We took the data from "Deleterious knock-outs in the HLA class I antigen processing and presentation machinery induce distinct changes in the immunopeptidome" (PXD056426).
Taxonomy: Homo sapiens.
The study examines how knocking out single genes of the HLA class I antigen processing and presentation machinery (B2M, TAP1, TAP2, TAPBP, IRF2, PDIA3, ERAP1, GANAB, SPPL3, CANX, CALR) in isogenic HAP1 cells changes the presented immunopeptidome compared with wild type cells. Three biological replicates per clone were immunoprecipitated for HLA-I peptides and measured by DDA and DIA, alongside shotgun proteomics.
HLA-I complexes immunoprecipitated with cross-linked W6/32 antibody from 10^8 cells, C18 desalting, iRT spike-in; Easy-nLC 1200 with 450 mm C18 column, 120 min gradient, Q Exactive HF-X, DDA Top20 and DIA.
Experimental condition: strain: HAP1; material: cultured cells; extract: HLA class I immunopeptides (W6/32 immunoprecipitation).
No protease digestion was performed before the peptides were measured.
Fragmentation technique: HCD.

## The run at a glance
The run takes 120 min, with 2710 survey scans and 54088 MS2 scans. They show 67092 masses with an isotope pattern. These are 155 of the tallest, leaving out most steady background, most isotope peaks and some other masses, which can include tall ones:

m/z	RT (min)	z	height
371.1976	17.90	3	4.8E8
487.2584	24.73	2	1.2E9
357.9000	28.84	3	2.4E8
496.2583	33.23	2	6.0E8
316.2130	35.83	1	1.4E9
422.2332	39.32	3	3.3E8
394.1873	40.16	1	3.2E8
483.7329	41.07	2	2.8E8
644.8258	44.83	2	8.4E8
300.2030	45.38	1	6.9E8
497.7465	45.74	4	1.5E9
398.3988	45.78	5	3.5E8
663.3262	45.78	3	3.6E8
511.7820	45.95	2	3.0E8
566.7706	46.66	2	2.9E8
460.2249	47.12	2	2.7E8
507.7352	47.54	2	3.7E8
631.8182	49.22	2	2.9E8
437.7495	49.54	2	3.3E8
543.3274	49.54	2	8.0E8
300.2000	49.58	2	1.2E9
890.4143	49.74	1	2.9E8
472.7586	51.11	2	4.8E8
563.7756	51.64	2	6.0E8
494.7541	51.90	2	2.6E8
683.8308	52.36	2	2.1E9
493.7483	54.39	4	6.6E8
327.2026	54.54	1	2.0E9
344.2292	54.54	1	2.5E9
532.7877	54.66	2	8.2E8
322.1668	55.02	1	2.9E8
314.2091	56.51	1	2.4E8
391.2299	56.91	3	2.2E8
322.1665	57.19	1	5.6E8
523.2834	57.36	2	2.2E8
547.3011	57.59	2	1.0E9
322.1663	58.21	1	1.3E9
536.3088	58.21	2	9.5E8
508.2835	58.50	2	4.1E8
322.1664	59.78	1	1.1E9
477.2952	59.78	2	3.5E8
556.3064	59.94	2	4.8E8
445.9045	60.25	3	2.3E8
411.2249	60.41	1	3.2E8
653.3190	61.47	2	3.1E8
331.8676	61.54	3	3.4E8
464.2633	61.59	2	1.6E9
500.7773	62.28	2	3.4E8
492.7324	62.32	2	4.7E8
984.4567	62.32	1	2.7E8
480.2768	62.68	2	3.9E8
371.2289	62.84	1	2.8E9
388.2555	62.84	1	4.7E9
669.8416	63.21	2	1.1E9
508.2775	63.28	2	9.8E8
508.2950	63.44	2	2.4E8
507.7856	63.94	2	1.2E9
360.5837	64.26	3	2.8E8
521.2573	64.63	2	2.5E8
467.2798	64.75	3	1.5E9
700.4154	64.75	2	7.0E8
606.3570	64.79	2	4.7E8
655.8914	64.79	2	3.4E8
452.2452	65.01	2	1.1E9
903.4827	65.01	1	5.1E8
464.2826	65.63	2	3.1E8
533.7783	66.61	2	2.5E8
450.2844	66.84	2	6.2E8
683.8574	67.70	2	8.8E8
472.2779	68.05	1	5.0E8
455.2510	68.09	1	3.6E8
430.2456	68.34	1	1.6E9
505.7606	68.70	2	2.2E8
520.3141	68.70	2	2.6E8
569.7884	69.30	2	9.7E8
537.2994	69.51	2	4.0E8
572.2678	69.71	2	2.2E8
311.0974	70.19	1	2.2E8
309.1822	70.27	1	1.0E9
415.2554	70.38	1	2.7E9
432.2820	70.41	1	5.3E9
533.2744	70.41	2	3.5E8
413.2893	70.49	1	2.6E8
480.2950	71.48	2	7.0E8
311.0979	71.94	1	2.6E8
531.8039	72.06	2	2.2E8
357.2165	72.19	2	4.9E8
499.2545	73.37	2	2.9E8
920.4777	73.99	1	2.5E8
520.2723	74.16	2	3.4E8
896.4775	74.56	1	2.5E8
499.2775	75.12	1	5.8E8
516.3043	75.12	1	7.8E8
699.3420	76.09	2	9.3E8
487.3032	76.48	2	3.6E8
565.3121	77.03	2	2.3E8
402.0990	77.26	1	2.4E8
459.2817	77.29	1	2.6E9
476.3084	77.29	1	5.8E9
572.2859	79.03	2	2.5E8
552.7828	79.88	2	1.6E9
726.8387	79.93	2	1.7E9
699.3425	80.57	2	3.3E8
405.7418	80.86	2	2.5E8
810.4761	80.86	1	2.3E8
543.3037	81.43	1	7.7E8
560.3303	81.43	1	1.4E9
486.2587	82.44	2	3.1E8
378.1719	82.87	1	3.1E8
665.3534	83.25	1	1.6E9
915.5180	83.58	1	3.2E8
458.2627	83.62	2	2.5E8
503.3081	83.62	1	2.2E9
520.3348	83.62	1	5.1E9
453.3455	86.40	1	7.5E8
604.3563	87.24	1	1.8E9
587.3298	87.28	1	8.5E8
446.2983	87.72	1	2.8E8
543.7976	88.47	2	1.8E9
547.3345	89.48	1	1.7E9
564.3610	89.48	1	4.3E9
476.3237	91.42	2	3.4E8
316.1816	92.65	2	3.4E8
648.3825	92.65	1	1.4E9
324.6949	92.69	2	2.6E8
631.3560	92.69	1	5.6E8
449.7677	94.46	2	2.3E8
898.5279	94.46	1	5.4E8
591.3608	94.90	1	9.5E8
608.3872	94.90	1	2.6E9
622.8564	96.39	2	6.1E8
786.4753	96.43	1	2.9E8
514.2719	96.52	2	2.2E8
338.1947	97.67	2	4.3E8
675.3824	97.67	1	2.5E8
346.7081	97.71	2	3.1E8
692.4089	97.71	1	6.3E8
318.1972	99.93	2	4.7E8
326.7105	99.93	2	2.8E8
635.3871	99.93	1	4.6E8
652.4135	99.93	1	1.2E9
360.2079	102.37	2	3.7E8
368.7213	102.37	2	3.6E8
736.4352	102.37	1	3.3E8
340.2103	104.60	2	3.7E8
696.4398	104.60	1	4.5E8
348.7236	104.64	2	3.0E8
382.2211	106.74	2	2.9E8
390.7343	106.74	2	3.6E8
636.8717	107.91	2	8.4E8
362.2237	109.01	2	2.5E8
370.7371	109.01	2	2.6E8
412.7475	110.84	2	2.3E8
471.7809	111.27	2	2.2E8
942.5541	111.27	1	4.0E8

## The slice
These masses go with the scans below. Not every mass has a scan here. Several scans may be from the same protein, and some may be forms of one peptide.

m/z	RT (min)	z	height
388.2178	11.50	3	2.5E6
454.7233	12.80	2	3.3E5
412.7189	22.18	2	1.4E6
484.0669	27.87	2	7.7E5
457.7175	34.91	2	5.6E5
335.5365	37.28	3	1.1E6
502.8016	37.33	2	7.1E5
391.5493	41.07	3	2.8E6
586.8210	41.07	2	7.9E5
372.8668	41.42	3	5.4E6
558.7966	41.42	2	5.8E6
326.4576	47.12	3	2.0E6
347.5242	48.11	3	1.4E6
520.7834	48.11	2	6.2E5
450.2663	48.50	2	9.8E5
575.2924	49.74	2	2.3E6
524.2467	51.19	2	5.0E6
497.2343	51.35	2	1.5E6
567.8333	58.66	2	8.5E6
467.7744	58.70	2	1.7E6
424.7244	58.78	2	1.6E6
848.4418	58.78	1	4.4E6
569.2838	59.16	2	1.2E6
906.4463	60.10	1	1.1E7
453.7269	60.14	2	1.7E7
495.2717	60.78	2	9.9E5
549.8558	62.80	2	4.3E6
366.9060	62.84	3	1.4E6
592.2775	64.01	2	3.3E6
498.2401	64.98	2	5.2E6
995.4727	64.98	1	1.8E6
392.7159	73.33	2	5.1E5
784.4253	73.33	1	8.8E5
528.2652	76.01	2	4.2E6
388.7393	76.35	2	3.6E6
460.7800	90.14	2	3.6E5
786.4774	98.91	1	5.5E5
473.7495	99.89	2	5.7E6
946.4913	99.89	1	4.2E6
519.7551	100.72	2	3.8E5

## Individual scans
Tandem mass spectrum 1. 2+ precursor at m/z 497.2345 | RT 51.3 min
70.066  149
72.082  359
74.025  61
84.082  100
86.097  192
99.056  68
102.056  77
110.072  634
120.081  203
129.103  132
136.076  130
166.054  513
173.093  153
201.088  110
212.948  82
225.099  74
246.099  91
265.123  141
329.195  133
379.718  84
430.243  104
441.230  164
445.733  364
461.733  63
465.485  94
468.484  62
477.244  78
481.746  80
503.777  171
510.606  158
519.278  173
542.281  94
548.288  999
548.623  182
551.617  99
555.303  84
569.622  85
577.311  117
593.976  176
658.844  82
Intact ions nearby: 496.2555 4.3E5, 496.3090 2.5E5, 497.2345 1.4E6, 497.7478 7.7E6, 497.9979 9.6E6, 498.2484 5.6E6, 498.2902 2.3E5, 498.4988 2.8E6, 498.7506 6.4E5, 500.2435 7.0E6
Fragment ions:
immonium V: 72.082
immonium E: 102.056
y1: 166.054
a2: 173.093
b2: 201.088
y2: 265.123
y5: 577.311
Top candidate: AETDVNVVM(ox) (confident, 99%)

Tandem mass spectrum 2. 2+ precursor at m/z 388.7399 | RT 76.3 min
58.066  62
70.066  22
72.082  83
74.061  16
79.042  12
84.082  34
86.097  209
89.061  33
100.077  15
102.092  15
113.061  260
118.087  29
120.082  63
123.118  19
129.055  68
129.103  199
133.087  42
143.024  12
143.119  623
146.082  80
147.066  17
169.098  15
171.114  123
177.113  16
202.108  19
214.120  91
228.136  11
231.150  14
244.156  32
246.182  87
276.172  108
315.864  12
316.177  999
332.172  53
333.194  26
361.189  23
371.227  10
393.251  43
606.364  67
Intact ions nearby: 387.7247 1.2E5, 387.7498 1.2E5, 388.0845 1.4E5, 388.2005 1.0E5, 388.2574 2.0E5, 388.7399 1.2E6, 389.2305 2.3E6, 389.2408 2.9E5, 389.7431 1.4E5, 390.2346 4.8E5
Fragment ions:
immonium V: 72.082
immonium K-17: 84.082
immonium L/I: 86.097
y1-18: 100.077
y1: 118.087
immonium F: 120.082
a2: 143.119
b2: 171.114
internal GGV: 214.120
b3: 228.136
y2: 246.182
internal GGVF: 361.189
y3: 393.251
y6: 606.364
Top candidate: GLGGVFKV (confident, 99%)

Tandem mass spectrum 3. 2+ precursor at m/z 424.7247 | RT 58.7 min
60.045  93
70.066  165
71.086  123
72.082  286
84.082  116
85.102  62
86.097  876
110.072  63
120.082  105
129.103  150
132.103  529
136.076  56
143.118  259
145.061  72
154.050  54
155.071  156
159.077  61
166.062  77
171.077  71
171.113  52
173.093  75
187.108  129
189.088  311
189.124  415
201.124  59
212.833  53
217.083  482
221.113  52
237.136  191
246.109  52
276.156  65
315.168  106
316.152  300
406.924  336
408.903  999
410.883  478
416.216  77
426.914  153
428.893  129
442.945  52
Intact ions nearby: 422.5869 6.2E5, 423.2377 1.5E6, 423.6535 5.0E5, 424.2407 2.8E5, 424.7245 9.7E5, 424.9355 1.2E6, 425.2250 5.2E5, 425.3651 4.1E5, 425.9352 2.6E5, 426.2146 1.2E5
Fragment ions:
a1: 60.045
immonium V: 72.082
immonium L/I: 86.097
y1: 132.103
internal GS: 145.061
internal TG: 159.077
y2-18: 171.113
a2: 189.088
y2: 189.124
internal VT: 201.124
b2: 217.083
internal TGS: 246.109
y3: 276.156
y4-18: 315.168
b3: 316.152
Top candidate: SEVVTGSGL (confident, 99%)

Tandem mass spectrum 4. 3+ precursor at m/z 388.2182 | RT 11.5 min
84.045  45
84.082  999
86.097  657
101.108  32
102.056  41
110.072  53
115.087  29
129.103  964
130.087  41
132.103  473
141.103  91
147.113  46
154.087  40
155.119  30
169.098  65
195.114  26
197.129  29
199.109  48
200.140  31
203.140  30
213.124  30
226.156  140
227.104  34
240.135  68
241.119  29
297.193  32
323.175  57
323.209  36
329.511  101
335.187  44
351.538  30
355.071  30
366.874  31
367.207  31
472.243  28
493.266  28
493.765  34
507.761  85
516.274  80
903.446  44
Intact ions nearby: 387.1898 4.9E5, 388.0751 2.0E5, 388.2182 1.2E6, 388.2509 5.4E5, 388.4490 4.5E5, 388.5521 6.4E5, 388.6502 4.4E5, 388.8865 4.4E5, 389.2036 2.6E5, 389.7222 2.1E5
Fragment ions:
immonium E-18: 84.045
immonium K-17: 84.082
immonium L/I: 86.097
a1: 101.108
immonium E: 102.056
y1: 132.103
y2: 203.140
b2-18: 240.135
b2-17: 241.119
b8-17^2+: 472.243
b9-17^2+: 507.761
b9^2+: 516.274
Top candidate: KEEKEKSTAL (possible, 60%); or another sequence or form (possible, 40%)

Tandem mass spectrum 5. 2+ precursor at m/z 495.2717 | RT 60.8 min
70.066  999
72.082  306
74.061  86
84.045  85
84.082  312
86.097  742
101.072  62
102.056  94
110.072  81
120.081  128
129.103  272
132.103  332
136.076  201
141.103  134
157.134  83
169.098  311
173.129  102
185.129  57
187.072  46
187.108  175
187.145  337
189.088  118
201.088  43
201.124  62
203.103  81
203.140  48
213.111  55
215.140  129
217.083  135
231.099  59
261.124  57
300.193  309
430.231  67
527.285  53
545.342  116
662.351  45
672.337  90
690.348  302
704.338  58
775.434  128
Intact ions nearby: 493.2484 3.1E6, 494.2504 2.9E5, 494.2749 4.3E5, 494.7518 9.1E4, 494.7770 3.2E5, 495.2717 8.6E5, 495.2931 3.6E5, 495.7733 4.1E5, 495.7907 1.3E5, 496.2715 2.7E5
Fragment ions:
immonium P: 70.066
immonium T: 74.061
immonium E-18: 84.045
immonium K-17: 84.082
immonium L/I: 86.097
immonium E: 102.056
y1: 132.103
immonium Y: 136.076
internal PA-28: 141.103
internal PA: 169.098
y2-18: 185.129
internal EA: 201.088
y2: 203.140
internal PY: 261.124
y3: 300.193
b4: 430.231
b5: 527.285
a6: 662.351
b6-18: 672.337
b6: 690.348
Top candidate: KEATPYPAL (probable, 90%); or TVTQPYPLA (unlikely, 5%)

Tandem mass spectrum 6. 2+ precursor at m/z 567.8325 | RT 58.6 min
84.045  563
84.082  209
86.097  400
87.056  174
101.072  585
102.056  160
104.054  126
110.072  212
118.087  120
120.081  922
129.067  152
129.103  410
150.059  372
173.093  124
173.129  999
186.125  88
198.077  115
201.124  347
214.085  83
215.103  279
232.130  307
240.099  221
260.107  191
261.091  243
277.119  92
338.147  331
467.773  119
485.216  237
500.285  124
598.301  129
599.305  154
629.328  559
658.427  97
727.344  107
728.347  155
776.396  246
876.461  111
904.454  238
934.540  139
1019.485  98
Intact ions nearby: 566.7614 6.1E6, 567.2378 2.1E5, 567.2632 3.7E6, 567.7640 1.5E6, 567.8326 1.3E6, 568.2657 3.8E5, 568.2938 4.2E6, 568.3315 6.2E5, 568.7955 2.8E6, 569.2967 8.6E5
Fragment ions:
immonium E-18: 84.045
immonium K-17: 84.082
immonium L/I: 86.097
immonium N: 87.056
immonium E: 102.056
y1: 118.087
immonium F: 120.081
a2: 173.129
b2: 201.124
y2-17: 215.103
y2: 232.130
y8^2+: 467.773
b9-18^2+: 500.285
y6: 658.427
y8: 934.540
Top candidate: SLFEKGLKNV (probable, 90%)
Another precursor seems to contribute: AEHFLEQQM [z=2] - y1 150.059, b3 338.147, b4 485.216, b5 598.301, b6 727.344

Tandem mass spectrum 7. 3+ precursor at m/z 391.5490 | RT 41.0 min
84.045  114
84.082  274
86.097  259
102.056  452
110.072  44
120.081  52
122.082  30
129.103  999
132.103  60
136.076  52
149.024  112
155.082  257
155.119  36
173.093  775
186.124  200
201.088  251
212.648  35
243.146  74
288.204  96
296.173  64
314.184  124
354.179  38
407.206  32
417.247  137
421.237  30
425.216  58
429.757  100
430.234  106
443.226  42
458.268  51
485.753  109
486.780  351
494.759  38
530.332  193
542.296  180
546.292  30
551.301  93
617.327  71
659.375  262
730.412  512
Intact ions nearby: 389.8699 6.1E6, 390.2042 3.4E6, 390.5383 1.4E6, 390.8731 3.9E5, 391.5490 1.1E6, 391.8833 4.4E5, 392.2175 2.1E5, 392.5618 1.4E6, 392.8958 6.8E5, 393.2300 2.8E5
Fragment ions:
immonium E-18: 84.045
immonium K-17: 84.082
immonium L/I: 86.097
immonium E: 102.056
y1: 132.103
a2: 173.093
internal GK: 186.124
b2: 201.088
internal GGK: 243.146
y2: 288.204
internal GGKA: 314.184
y3: 417.247
b5-18: 425.216
y7^2+: 429.757
b5: 443.226
y8^2+: 458.268
y9^2+: 486.780
y4: 530.332
y10-18^2+: 542.296
y10^2+: 551.301
y5: 659.375
y6: 730.412
Top candidate: AEGGKAELERL (confident, 99%)

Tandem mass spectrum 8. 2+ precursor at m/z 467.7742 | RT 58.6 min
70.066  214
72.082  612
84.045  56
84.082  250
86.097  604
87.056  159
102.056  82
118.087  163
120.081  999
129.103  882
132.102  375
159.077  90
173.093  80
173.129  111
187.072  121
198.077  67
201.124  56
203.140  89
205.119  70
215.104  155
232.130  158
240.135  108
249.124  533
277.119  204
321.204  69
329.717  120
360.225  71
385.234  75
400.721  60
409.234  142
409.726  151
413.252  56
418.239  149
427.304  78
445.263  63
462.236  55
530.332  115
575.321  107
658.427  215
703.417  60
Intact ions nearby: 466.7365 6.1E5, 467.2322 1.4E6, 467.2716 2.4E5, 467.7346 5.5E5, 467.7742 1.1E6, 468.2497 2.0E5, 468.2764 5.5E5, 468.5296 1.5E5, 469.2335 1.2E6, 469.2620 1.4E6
Compared with scan 6, this peptide measures about 200.12 Da lighter. The peaks in common include scan 6's y1, y2 and y6.
Fragment ions:
immonium V: 72.082
immonium E-18: 84.045
immonium K-17: 84.082
immonium L/I: 86.097
immonium N: 87.056
immonium E: 102.056
y1: 118.087
immonium F: 120.081
y2-17: 215.104
y2: 232.130
a2: 249.124
b2: 277.119
y6-17^2+: 321.204
y6^2+: 329.717
y3: 360.225
y7-18^2+: 385.234
b7-17^2+: 400.721
b7^2+: 409.234
internal GLKN: 413.252
internal KGLK: 427.304
b4: 462.236
y5: 530.332
b5: 575.321
y6: 658.427
b6: 703.417
Top candidate: FEKGLKNV (confident, 99%)

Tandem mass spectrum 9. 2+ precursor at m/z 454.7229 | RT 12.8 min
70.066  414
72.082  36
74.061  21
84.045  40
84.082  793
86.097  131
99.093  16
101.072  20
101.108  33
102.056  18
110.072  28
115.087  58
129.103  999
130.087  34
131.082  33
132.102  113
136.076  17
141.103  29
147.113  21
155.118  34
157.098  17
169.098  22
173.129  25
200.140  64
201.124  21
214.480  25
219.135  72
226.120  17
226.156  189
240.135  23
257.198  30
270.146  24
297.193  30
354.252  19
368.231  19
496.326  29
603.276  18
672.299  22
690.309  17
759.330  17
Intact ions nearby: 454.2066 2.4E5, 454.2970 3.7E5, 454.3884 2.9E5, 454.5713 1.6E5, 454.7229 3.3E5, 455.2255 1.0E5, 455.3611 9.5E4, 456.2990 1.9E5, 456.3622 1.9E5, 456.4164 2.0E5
Fragment ions:
immonium E-18: 84.045
immonium K-17: 84.082
immonium L/I: 86.097
a1: 101.108
immonium E: 102.056
y1: 132.102
y2-18: 201.124
y2: 219.135
b2-18: 240.135
b7: 603.276
b8-18: 672.299
b8: 690.309
b9-18: 759.330
Top candidate: KESGGSGSSL (probable, 90%)

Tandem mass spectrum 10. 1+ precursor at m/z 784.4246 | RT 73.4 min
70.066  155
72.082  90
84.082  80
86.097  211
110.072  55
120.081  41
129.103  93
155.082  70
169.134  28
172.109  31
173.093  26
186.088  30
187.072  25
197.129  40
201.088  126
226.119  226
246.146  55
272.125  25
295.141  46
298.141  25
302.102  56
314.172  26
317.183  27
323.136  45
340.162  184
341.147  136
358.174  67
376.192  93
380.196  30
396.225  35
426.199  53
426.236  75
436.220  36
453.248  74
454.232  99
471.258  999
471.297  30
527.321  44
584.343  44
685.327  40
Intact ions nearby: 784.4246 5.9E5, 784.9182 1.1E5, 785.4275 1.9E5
Fragment ions:
immonium P: 70.066
immonium L/I: 86.097
internal PG: 155.082
a2: 173.093
internal AN: 186.088
b2: 201.088
internal PGA: 226.119
y2: 246.146
b3: 314.172
y3: 317.183
internal PGAN: 340.162
y5-17: 454.232
y5: 471.258
y6: 584.343
Top candidate: AEIPGANL (probable, 90%); or AEIPQQV (unlikely, 5%)

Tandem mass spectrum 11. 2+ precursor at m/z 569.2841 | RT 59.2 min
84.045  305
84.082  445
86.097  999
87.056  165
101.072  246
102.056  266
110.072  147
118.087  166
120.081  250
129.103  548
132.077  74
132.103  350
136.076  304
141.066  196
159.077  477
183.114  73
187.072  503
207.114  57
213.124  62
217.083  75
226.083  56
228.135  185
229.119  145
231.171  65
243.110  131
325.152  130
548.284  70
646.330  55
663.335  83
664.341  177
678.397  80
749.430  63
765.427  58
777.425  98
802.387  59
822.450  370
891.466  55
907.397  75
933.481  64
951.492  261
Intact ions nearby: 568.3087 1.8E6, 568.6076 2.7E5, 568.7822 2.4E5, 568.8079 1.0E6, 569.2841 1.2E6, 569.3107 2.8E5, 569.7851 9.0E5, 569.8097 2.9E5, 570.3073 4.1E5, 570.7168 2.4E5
Fragment ions:
immonium E-18: 84.045
immonium L/I: 86.097
immonium E: 102.056
immonium F: 120.081
y1: 132.103
a2: 159.077
b2: 187.072
y2: 231.171
y6: 678.397
y7: 765.427
y8: 822.450
b9: 907.397
y9-18: 933.481
y9: 951.492
Top candidate: GEEGSFRGSVL (confident, 99%)

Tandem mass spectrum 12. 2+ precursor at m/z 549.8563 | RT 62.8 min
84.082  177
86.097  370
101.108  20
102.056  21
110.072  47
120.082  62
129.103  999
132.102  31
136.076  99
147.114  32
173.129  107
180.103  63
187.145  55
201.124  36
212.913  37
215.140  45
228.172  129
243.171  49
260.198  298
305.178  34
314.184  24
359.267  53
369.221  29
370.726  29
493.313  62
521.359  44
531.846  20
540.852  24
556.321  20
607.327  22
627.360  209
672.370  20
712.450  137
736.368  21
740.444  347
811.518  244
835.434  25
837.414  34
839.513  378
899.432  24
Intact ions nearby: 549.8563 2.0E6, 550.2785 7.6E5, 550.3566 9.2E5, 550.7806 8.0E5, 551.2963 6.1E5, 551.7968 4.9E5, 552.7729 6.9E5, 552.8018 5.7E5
Fragment ions:
immonium K-17: 84.082
immonium L/I: 86.097
immonium K: 101.108
y1: 132.102
internal VK: 228.172
y2-17: 243.171
y2: 260.198
b7-18^2+: 305.178
b7^2+: 314.184
y3: 359.267
b8^2+: 370.726
prec-18^2+: 540.852
b6: 556.321
b7: 627.360
a8: 712.450
b8: 740.444
a9: 811.518
b9: 839.513
Top candidate: RLAAGSAIVKL (confident, 99%)

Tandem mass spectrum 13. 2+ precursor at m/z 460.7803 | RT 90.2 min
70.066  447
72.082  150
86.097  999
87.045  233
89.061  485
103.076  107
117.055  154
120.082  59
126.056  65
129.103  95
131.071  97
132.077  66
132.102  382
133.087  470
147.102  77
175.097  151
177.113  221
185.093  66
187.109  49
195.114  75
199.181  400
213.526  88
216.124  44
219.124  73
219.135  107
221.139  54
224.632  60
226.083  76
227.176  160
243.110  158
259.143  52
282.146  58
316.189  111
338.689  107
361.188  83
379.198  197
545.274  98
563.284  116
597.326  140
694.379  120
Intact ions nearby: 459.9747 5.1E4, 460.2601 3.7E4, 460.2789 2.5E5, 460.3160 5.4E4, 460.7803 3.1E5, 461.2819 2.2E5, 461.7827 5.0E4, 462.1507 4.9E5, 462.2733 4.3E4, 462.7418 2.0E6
Fragment ions:
immonium P: 70.066
immonium L/I: 86.097
y1: 132.102
internal PS: 185.093
internal PP: 195.114
a2: 199.181
y2: 219.135
b2: 227.176
internal PPS: 282.146
y3: 316.189
internal PPPS: 379.198
internal PPPSPS: 563.284
y6: 597.326
y7: 694.379
Top candidate: LLPPPSPSL (probable, 85%); or LLPPPPSSL (unlikely, 10%)

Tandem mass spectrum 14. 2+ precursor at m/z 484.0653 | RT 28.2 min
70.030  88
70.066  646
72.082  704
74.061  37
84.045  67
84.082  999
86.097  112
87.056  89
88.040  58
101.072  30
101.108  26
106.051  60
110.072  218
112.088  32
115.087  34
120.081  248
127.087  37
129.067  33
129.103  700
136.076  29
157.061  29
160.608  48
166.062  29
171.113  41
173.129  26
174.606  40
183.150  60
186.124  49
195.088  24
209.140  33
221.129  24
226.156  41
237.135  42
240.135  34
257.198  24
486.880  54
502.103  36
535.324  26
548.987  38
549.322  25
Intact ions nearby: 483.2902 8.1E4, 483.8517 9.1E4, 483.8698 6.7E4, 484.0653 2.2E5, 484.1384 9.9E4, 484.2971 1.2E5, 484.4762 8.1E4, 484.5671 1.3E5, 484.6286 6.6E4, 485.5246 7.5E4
Fragment ions: no assignments
Top candidate: unassigned

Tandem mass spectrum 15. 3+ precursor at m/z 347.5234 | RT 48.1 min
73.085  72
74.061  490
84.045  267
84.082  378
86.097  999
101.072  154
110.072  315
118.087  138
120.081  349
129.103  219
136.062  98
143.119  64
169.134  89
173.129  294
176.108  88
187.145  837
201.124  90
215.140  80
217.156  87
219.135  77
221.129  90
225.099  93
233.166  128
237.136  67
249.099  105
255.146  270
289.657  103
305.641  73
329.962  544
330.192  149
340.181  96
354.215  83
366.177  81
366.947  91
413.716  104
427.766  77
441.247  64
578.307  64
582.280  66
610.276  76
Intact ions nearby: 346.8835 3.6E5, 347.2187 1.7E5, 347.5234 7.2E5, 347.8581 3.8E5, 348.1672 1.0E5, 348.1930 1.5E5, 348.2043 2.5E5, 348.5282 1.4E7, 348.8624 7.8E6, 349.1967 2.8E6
Fragment ions:
a1: 74.061
immonium L/I: 86.097
immonium H: 110.072
y1: 118.087
immonium F: 120.081
a2: 187.145
b2: 215.140
y2: 217.156
y4^2+: 221.129
internal HS: 225.099
internal HV: 237.136
y5^2+: 289.657
y6^2+: 340.181
y3: 354.215
y7^2+: 413.716
y4: 441.247
y5: 578.307
Top candidate: TLFTHSHVV (confident, 99%)

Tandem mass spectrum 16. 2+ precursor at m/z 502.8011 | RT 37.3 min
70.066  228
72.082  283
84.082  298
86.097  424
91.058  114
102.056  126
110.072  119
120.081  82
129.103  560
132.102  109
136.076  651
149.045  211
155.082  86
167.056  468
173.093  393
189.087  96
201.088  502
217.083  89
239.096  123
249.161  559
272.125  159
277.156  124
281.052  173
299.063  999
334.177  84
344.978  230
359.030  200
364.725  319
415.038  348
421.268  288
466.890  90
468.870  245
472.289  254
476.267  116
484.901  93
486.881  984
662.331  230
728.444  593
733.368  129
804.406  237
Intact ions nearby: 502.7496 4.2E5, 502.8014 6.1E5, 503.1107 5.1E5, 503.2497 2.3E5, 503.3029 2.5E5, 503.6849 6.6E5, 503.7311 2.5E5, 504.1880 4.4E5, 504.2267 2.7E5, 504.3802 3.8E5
Fragment ions:
immonium P: 70.066
immonium K-17: 84.082
immonium L/I: 86.097
y1: 132.102
immonium Y: 136.076
a2: 249.161
b2: 277.156
b3: 334.177
y7^2+: 364.725
y8^2+: 421.268
y4: 472.289
y7: 728.444
Top candidate: YLGAKPRSL (confident, 99%)

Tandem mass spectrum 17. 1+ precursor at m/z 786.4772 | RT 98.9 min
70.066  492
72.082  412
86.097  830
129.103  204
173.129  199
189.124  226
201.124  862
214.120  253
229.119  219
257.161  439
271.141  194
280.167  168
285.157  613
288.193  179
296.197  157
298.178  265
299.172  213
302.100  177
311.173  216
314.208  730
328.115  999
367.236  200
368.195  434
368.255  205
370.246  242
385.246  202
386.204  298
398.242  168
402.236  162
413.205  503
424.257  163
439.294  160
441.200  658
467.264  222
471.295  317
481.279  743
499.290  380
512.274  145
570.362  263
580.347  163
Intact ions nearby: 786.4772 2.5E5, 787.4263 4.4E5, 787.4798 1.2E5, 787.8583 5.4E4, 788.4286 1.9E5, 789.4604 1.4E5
Fragment ions:
immonium V: 72.082
immonium L/I: 86.097
a2: 173.129
y2: 189.124
b2: 201.124
internal GGV: 214.120
internal GGVG: 271.141
internal AGGV: 285.157
y3: 288.193
internal LAGG: 299.172
b3: 314.208
b4-18: 367.236
b4: 385.246
y5: 402.236
b5-18: 424.257
a6: 471.295
b6-18: 481.279
b6: 499.290
b7-18: 580.347
Top candidate: SLLAGGVGL (confident, 98%)

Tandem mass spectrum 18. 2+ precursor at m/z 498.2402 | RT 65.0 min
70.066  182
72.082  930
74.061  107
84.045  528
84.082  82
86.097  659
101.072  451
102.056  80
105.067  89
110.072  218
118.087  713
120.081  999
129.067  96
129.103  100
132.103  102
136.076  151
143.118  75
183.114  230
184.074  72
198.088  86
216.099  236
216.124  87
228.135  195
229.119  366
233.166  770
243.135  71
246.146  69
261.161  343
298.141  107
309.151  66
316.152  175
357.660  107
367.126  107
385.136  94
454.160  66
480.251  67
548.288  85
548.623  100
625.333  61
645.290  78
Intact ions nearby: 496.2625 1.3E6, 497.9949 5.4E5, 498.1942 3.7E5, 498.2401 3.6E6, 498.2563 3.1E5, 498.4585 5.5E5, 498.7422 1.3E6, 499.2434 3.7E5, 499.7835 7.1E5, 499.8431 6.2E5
Fragment ions:
immonium V: 72.082
immonium T: 74.061
immonium E-18: 84.045
immonium L/I: 86.097
immonium Q: 101.072
immonium E: 102.056
y1: 118.087
immonium F: 120.081
internal SQ-18: 198.088
internal SQ: 216.099
y2-18: 228.135
y2-17: 229.119
a2: 233.166
internal LE: 243.135
y2: 246.146
b2: 261.161
y3-17: 316.152
b6-18: 645.290
Top candidate: FLEDGTSQV (probable, 90%)

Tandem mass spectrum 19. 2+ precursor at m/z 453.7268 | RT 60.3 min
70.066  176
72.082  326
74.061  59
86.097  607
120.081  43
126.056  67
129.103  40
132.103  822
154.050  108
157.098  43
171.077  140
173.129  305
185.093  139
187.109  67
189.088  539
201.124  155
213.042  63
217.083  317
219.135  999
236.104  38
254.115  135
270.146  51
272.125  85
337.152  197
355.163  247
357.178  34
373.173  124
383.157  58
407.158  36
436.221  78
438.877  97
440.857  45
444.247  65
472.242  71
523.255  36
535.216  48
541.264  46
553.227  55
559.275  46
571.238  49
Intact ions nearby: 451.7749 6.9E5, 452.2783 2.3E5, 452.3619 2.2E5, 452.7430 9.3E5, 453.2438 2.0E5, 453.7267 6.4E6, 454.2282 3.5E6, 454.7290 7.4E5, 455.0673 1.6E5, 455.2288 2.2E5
Fragment ions:
immonium P: 70.066
immonium V: 72.082
immonium T: 74.061
immonium L/I: 86.097
y1: 132.103
internal PS-28: 157.098
internal PS: 185.093
internal VS: 187.109
a2: 189.088
y2-18: 201.124
b2: 217.083
y2: 219.135
internal PSS-18: 254.115
internal PSS: 272.125
internal PSST: 373.173
b4-18: 383.157
internal PSSTV: 472.242
internal PSSTVS: 559.275
b6-18: 571.238
Top candidate: SEPSSTVSL (probable, 90%)

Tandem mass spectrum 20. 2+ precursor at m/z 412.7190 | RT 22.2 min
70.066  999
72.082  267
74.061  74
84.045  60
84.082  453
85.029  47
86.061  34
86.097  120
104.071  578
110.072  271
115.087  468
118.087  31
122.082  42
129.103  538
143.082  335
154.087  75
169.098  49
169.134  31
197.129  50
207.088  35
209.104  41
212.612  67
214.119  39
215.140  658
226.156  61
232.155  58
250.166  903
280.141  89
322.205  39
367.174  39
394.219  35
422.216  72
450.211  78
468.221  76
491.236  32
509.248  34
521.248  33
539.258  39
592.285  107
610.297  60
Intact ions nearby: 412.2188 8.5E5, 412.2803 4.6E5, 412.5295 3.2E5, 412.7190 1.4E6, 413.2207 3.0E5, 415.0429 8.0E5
Fragment ions:
immonium P: 70.066
immonium V: 72.082
immonium T: 74.061
immonium H: 110.072
a2: 115.087
y1: 118.087
b2: 143.082
y2-18: 197.129
internal AH: 209.104
b3: 214.119
y2: 215.140
internal AAH: 280.141
internal AAHS: 367.174
a5: 394.219
b5: 422.216
b6-18: 491.236
b6: 509.248
b7-18: 592.285
b7: 610.297
Top candidate: AAAAHSTPV (confident, 99%)

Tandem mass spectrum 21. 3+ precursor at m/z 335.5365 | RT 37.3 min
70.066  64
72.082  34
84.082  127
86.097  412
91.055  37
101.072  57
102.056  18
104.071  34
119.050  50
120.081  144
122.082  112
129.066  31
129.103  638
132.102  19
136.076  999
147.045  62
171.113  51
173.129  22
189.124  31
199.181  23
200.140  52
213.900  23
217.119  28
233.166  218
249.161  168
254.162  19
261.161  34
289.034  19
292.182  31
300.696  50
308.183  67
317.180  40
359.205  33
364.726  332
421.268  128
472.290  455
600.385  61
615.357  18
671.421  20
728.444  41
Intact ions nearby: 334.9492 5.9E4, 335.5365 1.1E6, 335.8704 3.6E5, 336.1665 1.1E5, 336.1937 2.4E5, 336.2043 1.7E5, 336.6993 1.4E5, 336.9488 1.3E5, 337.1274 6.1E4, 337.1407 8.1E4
The same neutral mass as scan 16, at another charge and at about the same time. Recurring here: scan 16's y1, y4, y7, y7^2+ and y8^2+.
Fragment ions:
immonium P: 70.066
immonium K-17: 84.082
immonium L/I: 86.097
internal GA-28: 101.072
internal GA: 129.066
y1: 132.102
immonium Y: 136.076
internal LG: 171.113
internal AK: 200.140
a2: 249.161
internal PR: 254.162
y5-17^2+: 292.182
y5^2+: 300.696
y7^2+: 364.726
y8^2+: 421.268
y4: 472.290
y5: 600.385
y6: 671.421
y7: 728.444
Top candidate: YLGAKPRSL (confident, 99%)

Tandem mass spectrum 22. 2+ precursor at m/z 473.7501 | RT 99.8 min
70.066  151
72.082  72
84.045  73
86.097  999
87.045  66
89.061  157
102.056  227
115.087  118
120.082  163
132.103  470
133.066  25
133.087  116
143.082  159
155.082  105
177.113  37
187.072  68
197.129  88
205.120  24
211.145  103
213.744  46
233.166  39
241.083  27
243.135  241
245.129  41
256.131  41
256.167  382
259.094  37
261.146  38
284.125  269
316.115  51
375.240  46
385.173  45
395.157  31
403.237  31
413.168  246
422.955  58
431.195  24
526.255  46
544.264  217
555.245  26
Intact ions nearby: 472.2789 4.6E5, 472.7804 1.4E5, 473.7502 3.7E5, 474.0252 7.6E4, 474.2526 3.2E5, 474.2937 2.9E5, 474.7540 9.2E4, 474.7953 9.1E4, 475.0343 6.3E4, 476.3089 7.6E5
Fragment ions:
immonium P: 70.066
immonium E-18: 84.045
immonium L/I: 86.097
immonium E: 102.056
a2: 115.087
immonium F: 120.082
y1: 132.103
b2: 143.082
internal PG: 155.082
internal GE: 187.072
internal EE-18: 241.083
y2-18: 243.135
internal FP: 245.129
b3: 256.167
internal EE: 259.094
y2: 261.146
internal PGE: 284.125
internal GEE: 316.115
a4: 375.240
b4: 403.237
internal PGEE: 413.168
internal FPGE: 431.195
y5-18: 526.255
y5: 544.264
Top candidate: AALFPGEEL (confident, 99%)

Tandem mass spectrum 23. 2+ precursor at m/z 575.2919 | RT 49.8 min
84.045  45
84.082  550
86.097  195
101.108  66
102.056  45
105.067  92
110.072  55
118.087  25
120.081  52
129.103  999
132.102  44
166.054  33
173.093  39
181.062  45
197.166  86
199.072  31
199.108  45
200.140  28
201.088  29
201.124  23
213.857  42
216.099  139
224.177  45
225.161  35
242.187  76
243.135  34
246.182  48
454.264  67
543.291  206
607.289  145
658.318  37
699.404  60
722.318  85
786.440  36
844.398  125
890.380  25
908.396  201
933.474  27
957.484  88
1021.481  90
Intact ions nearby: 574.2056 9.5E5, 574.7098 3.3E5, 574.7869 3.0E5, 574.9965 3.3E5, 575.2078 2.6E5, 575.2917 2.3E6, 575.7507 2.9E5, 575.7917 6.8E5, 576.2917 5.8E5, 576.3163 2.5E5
Fragment ions:
immonium E-18: 84.045
immonium K-17: 84.082
immonium L/I: 86.097
a1: 101.108
immonium E: 102.056
y1: 166.054
b2-18: 224.177
b2-17: 225.161
b2: 242.187
b4: 543.291
y5: 607.289
y6-64: 658.318
y6: 722.318
y7-64: 844.398
y7-18: 890.380
y7: 908.396
y8-64: 957.484
y8: 1021.481
Top candidate: KLWDVREGM(ox) (likely, 65%); or KLWDVRDSM (unlikely, 20%); or KLWDIRDGM(ox) (unlikely, 15%)

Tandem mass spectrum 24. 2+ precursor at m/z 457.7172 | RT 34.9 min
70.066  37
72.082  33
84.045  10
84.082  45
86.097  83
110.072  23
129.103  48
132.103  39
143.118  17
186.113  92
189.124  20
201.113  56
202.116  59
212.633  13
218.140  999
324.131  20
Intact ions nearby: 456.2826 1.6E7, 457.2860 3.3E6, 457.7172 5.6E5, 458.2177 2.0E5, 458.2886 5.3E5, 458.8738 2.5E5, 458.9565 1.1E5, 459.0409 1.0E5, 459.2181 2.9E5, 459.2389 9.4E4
Fragment ions:
immonium V: 72.082
immonium E-18: 84.045
immonium L/I: 86.097
immonium H: 110.072
y1: 132.103
y2: 189.124
b3: 324.131
Top candidate: GEHVTSDGL (probable, 90%)

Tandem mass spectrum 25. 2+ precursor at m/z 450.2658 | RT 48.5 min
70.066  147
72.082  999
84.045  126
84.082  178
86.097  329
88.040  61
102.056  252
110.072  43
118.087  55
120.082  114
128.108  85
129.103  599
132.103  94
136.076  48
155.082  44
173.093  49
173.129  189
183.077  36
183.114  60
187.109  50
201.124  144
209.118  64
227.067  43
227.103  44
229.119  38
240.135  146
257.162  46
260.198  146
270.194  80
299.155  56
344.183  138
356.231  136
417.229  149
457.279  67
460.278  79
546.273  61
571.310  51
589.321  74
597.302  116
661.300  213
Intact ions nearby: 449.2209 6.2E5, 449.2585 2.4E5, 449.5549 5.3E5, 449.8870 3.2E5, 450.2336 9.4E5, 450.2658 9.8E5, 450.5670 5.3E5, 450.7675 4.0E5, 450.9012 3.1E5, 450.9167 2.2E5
Fragment ions:
immonium P: 70.066
immonium V: 72.082
immonium E-18: 84.045
immonium K-17: 84.082
immonium E: 102.056
y1: 118.087
a2: 173.129
b2-18: 183.114
b2: 201.124
y2-18: 229.119
internal AGK: 257.162
y3: 344.183
internal AGKV: 356.231
b5: 457.279
Top candidate: VTAGKVPEV (probable, 85%); or TAGKVPEVV (unlikely, 5%)
Another precursor seems to contribute: RLM(ox)EDVEAEKL [z=3] - y1 132.103, y2 260.198, b2 270.194, b3 417.229, y4 460.278, b4 546.273, y5 589.321, b5 661.300

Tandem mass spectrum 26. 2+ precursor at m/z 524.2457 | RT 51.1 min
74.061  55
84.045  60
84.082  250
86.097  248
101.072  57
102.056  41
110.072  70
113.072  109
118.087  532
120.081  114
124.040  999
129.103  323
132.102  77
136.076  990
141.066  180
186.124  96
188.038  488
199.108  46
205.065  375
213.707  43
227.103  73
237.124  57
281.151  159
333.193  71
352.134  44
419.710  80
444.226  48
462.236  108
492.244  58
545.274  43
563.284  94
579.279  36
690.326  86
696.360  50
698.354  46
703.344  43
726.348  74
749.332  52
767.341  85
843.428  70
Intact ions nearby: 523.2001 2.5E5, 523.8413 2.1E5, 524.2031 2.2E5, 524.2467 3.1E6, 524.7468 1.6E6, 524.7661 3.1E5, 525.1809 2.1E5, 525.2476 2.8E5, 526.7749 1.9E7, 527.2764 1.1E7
Fragment ions:
immonium T: 74.061
immonium E-18: 84.045
immonium K-17: 84.082
immonium E: 102.056
y1: 118.087
immonium F: 120.081
immonium Y: 136.076
b2-64: 141.066
b2: 205.065
y2: 281.151
internal FGK: 333.193
b3: 352.134
internal FGKE: 462.236
prec-64^2+: 492.244
y6: 696.360
b7-64: 703.344
b7-18: 749.332
b7: 767.341
y7: 843.428
Top candidate: GM(ox)FGKETYV (confident, 99%)

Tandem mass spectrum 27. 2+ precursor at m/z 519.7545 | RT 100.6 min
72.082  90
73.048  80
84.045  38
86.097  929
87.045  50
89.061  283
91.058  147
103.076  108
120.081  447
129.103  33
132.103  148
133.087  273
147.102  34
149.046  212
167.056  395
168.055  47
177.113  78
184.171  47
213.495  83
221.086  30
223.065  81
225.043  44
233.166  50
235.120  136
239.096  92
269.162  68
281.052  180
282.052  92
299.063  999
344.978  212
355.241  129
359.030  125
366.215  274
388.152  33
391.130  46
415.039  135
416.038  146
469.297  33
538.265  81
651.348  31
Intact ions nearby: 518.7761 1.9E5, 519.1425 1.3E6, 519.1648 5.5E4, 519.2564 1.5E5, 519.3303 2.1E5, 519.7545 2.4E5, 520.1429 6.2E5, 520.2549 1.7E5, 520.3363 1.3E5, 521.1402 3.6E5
Fragment ions:
a1: 84.045
immonium L/I: 86.097
immonium F: 120.081
y1: 132.103
y2: 269.162
y3: 366.215
b3: 388.152
y5: 538.265
y6: 651.348
Top candidate: (pyro)-QEFLGDPHL (probable, 90%)

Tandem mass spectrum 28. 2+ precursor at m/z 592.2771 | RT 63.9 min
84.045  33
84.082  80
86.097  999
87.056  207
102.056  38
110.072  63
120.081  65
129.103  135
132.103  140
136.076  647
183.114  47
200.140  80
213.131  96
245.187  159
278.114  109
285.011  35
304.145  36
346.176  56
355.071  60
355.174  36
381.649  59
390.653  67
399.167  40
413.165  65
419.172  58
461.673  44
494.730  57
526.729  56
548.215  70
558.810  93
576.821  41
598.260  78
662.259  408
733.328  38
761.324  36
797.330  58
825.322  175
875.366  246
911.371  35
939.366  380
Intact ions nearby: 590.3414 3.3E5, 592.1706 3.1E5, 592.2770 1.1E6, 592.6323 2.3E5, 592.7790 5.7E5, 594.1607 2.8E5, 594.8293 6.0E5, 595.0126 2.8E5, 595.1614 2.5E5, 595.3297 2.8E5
Fragment ions:
immonium E-18: 84.045
immonium L/I: 86.097
immonium N: 87.056
immonium E: 102.056
y1: 132.103
immonium Y: 136.076
y2: 245.187
internal NY: 278.114
b2: 304.145
b3-64: 355.174
b6^2+: 413.165
b3: 419.172
b7-17^2+: 461.673
b8^2+: 526.729
b4: 548.215
b5-64: 598.260
b5: 662.259
b6-64: 761.324
a6: 797.330
b6: 825.322
b7-64: 875.366
a7: 911.371
b7: 939.366
Top candidate: RM(ox)DENYNLL (confident, 99%)

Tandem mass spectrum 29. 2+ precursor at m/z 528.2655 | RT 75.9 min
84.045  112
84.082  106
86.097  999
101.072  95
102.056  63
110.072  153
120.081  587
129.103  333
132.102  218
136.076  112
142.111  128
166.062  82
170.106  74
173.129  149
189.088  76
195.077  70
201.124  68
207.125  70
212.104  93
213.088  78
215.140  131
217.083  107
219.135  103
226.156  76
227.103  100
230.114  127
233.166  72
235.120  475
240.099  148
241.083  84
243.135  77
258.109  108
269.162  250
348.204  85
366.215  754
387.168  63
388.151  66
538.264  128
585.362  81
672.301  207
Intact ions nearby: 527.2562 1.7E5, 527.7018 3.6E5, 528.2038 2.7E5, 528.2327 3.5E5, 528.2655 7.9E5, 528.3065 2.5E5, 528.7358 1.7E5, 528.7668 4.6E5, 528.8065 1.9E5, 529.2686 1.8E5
Against scan 27, the neutral mass is about 17.02 Da heavier. Recurring here: scan 27's y1, y2, y3 and y5.
Fragment ions:
immonium E-18: 84.045
immonium L/I: 86.097
a1: 101.072
immonium E: 102.056
immonium H: 110.072
immonium F: 120.081
y1: 132.102
internal PH-28: 207.125
internal DP: 213.088
a2: 230.114
internal PH: 235.120
b2-18: 240.099
b2-17: 241.083
b2: 258.109
y2: 269.162
y3-18: 348.204
y3: 366.215
b3-18: 387.168
b3-17: 388.151
y5: 538.264
b6-18: 672.301
Top candidate: QEFLGDPHL (confident, 99%)

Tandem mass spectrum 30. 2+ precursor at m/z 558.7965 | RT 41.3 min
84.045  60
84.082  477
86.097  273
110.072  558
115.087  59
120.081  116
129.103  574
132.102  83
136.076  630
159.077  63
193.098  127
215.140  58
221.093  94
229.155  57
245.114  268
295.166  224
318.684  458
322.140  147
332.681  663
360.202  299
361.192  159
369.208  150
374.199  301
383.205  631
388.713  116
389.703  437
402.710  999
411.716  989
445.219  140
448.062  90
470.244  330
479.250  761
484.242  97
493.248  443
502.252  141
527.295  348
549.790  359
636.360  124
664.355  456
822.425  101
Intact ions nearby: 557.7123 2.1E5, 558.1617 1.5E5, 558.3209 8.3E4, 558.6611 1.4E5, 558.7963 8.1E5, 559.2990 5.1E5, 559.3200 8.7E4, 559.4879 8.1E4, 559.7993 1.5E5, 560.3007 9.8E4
Fragment ions:
immonium E-18: 84.045
immonium L/I: 86.097
immonium H: 110.072
y1: 132.102
immonium Y: 136.076
internal TG: 159.077
internal GY-28: 193.098
internal GY: 221.093
y2: 295.166
internal TGY: 322.140
b6^2+: 332.681
b7-18^2+: 374.199
b7^2+: 383.205
b8-18^2+: 402.710
b8^2+: 411.716
b9-18^2+: 484.242
b9^2+: 493.248
b5: 527.295
prec-18^2+: 549.790
a6: 636.360
b6: 664.355
b8: 822.425
Top candidate: RELAGHTGYL (confident, 99%)

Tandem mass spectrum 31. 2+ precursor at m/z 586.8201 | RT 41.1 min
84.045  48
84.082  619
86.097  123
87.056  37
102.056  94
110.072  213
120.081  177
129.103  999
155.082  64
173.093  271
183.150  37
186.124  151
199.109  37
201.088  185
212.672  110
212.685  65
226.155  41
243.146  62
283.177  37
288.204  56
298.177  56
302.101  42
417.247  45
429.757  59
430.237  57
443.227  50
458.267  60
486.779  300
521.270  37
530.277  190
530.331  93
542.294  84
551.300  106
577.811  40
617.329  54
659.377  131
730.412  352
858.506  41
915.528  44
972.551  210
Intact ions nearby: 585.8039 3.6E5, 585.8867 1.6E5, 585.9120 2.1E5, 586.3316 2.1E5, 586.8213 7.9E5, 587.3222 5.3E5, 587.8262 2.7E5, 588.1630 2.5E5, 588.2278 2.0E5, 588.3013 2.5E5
Same neutral mass as scan 7, in a different charge state and at about the same time. The peaks in common include scan 7's y3, y4, y5, y6, y7^2+, y8^2+, y9^2+ and y10^2+.
Fragment ions:
immonium E-18: 84.045
immonium K-17: 84.082
immonium L/I: 86.097
immonium E: 102.056
a2: 173.093
internal GK: 186.124
b2: 201.088
internal GGK: 243.146
y2: 288.204
y3: 417.247
y7^2+: 429.757
b5: 443.227
y8^2+: 458.267
y9^2+: 486.779
b10^2+: 521.270
y4: 530.331
y10-18^2+: 542.294
y10^2+: 551.300
prec-18^2+: 577.811
y5: 659.377
y6: 730.412
y7: 858.506
y8: 915.528
y9: 972.551
Top candidate: AEGGKAELERL (confident, 99%)

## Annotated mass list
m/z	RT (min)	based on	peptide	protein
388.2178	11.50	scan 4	KEEKEKSTAL (uncertain)	TTF2, if the peptide is right
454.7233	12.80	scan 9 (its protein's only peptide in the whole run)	KESGGSGSSL	SLC16A10 (rests on one peptide)
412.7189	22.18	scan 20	AAAAHSTPV	EPB41L3
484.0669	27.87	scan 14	unknown	-
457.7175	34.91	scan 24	GEHVTSDGL	MYO5C
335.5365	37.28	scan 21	YLGAKPRSL	RBM38
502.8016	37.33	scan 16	YLGAKPRSL	RBM38
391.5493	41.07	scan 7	AEGGKAELERL	CDC37
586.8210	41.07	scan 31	AEGGKAELERL	CDC37
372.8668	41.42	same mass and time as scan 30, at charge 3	RELAGHTGYL	GNB1
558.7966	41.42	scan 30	RELAGHTGYL	GNB1
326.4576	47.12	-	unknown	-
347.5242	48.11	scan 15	TLFTHSHVV	STK36
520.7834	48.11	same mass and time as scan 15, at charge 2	TLFTHSHVV	STK36
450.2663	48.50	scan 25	VTAGKVPEV	TNIP1
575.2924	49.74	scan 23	KLWDVREGM(ox) (uncertain)	GNB1, if the peptide is right
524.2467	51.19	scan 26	GM(ox)FGKETYV	EPPK1
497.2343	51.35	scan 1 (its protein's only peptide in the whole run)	AETDVNVVM(ox)	NEMP1 (rests on one peptide)
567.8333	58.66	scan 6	SLFEKGLKNV	FBXL5
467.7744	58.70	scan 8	FEKGLKNV	FBXL5
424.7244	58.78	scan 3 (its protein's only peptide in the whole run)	SEVVTGSGL	CYFIP2 (rests on one peptide)
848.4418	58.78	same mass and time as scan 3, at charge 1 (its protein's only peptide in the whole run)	SEVVTGSGL	CYFIP2 (rests on one peptide)
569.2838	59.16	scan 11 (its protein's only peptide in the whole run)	GEEGSFRGSVL	MYO18A (rests on one peptide)
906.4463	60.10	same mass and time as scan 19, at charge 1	SEPSSTVSL	TTF2
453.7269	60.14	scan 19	SEPSSTVSL	TTF2
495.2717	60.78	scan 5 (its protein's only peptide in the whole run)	KEATPYPAL	IDE (rests on one peptide)
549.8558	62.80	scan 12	RLAAGSAIVKL	PDS5B
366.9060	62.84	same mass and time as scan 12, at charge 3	RLAAGSAIVKL	PDS5B
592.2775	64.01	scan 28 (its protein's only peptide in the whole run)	RM(ox)DENYNLL	CCDC3 (rests on one peptide)
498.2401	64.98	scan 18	FLEDGTSQV	MAP7D3
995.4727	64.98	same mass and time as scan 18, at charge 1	FLEDGTSQV	MAP7D3
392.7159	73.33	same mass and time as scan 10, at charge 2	AEIPGANL	TTF2
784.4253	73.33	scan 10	AEIPGANL	TTF2
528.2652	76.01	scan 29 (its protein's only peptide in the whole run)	QEFLGDPHL	TUBGCP4 (rests on one peptide)
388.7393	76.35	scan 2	GLGGVFKV	YTHDC2
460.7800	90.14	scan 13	LLPPPSPSL	TNIP1
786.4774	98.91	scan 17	SLLAGGVGL	TTF2
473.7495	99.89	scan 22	AALFPGEEL	KLF5
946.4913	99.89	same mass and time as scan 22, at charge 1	AALFPGEEL	KLF5
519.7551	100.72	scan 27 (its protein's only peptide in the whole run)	(pyro)-QEFLGDPHL	TUBGCP4 (rests on one peptide)

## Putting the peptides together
- Scans 6 and 8: 2 peptides of F-box/LRR-repeat protein 5 (FBXL5, Q9UKA1). These scans cover residues 90-99 of its 691 residues.
- Scans 10, 17 and 19: 3 peptides of Transcription termination factor 2 (TTF2, Q9UNY4). These scans cover residues 710-717, 966-974 and 1067-1075 of its 1162 residues. Scan 4 may belong here too.
- Scans 13 and 25: 2 peptides of TNFAIP3-interacting protein 1 (TNIP1, Q15025). These scans cover residues 72-80 and 285-293 of its 636 residues.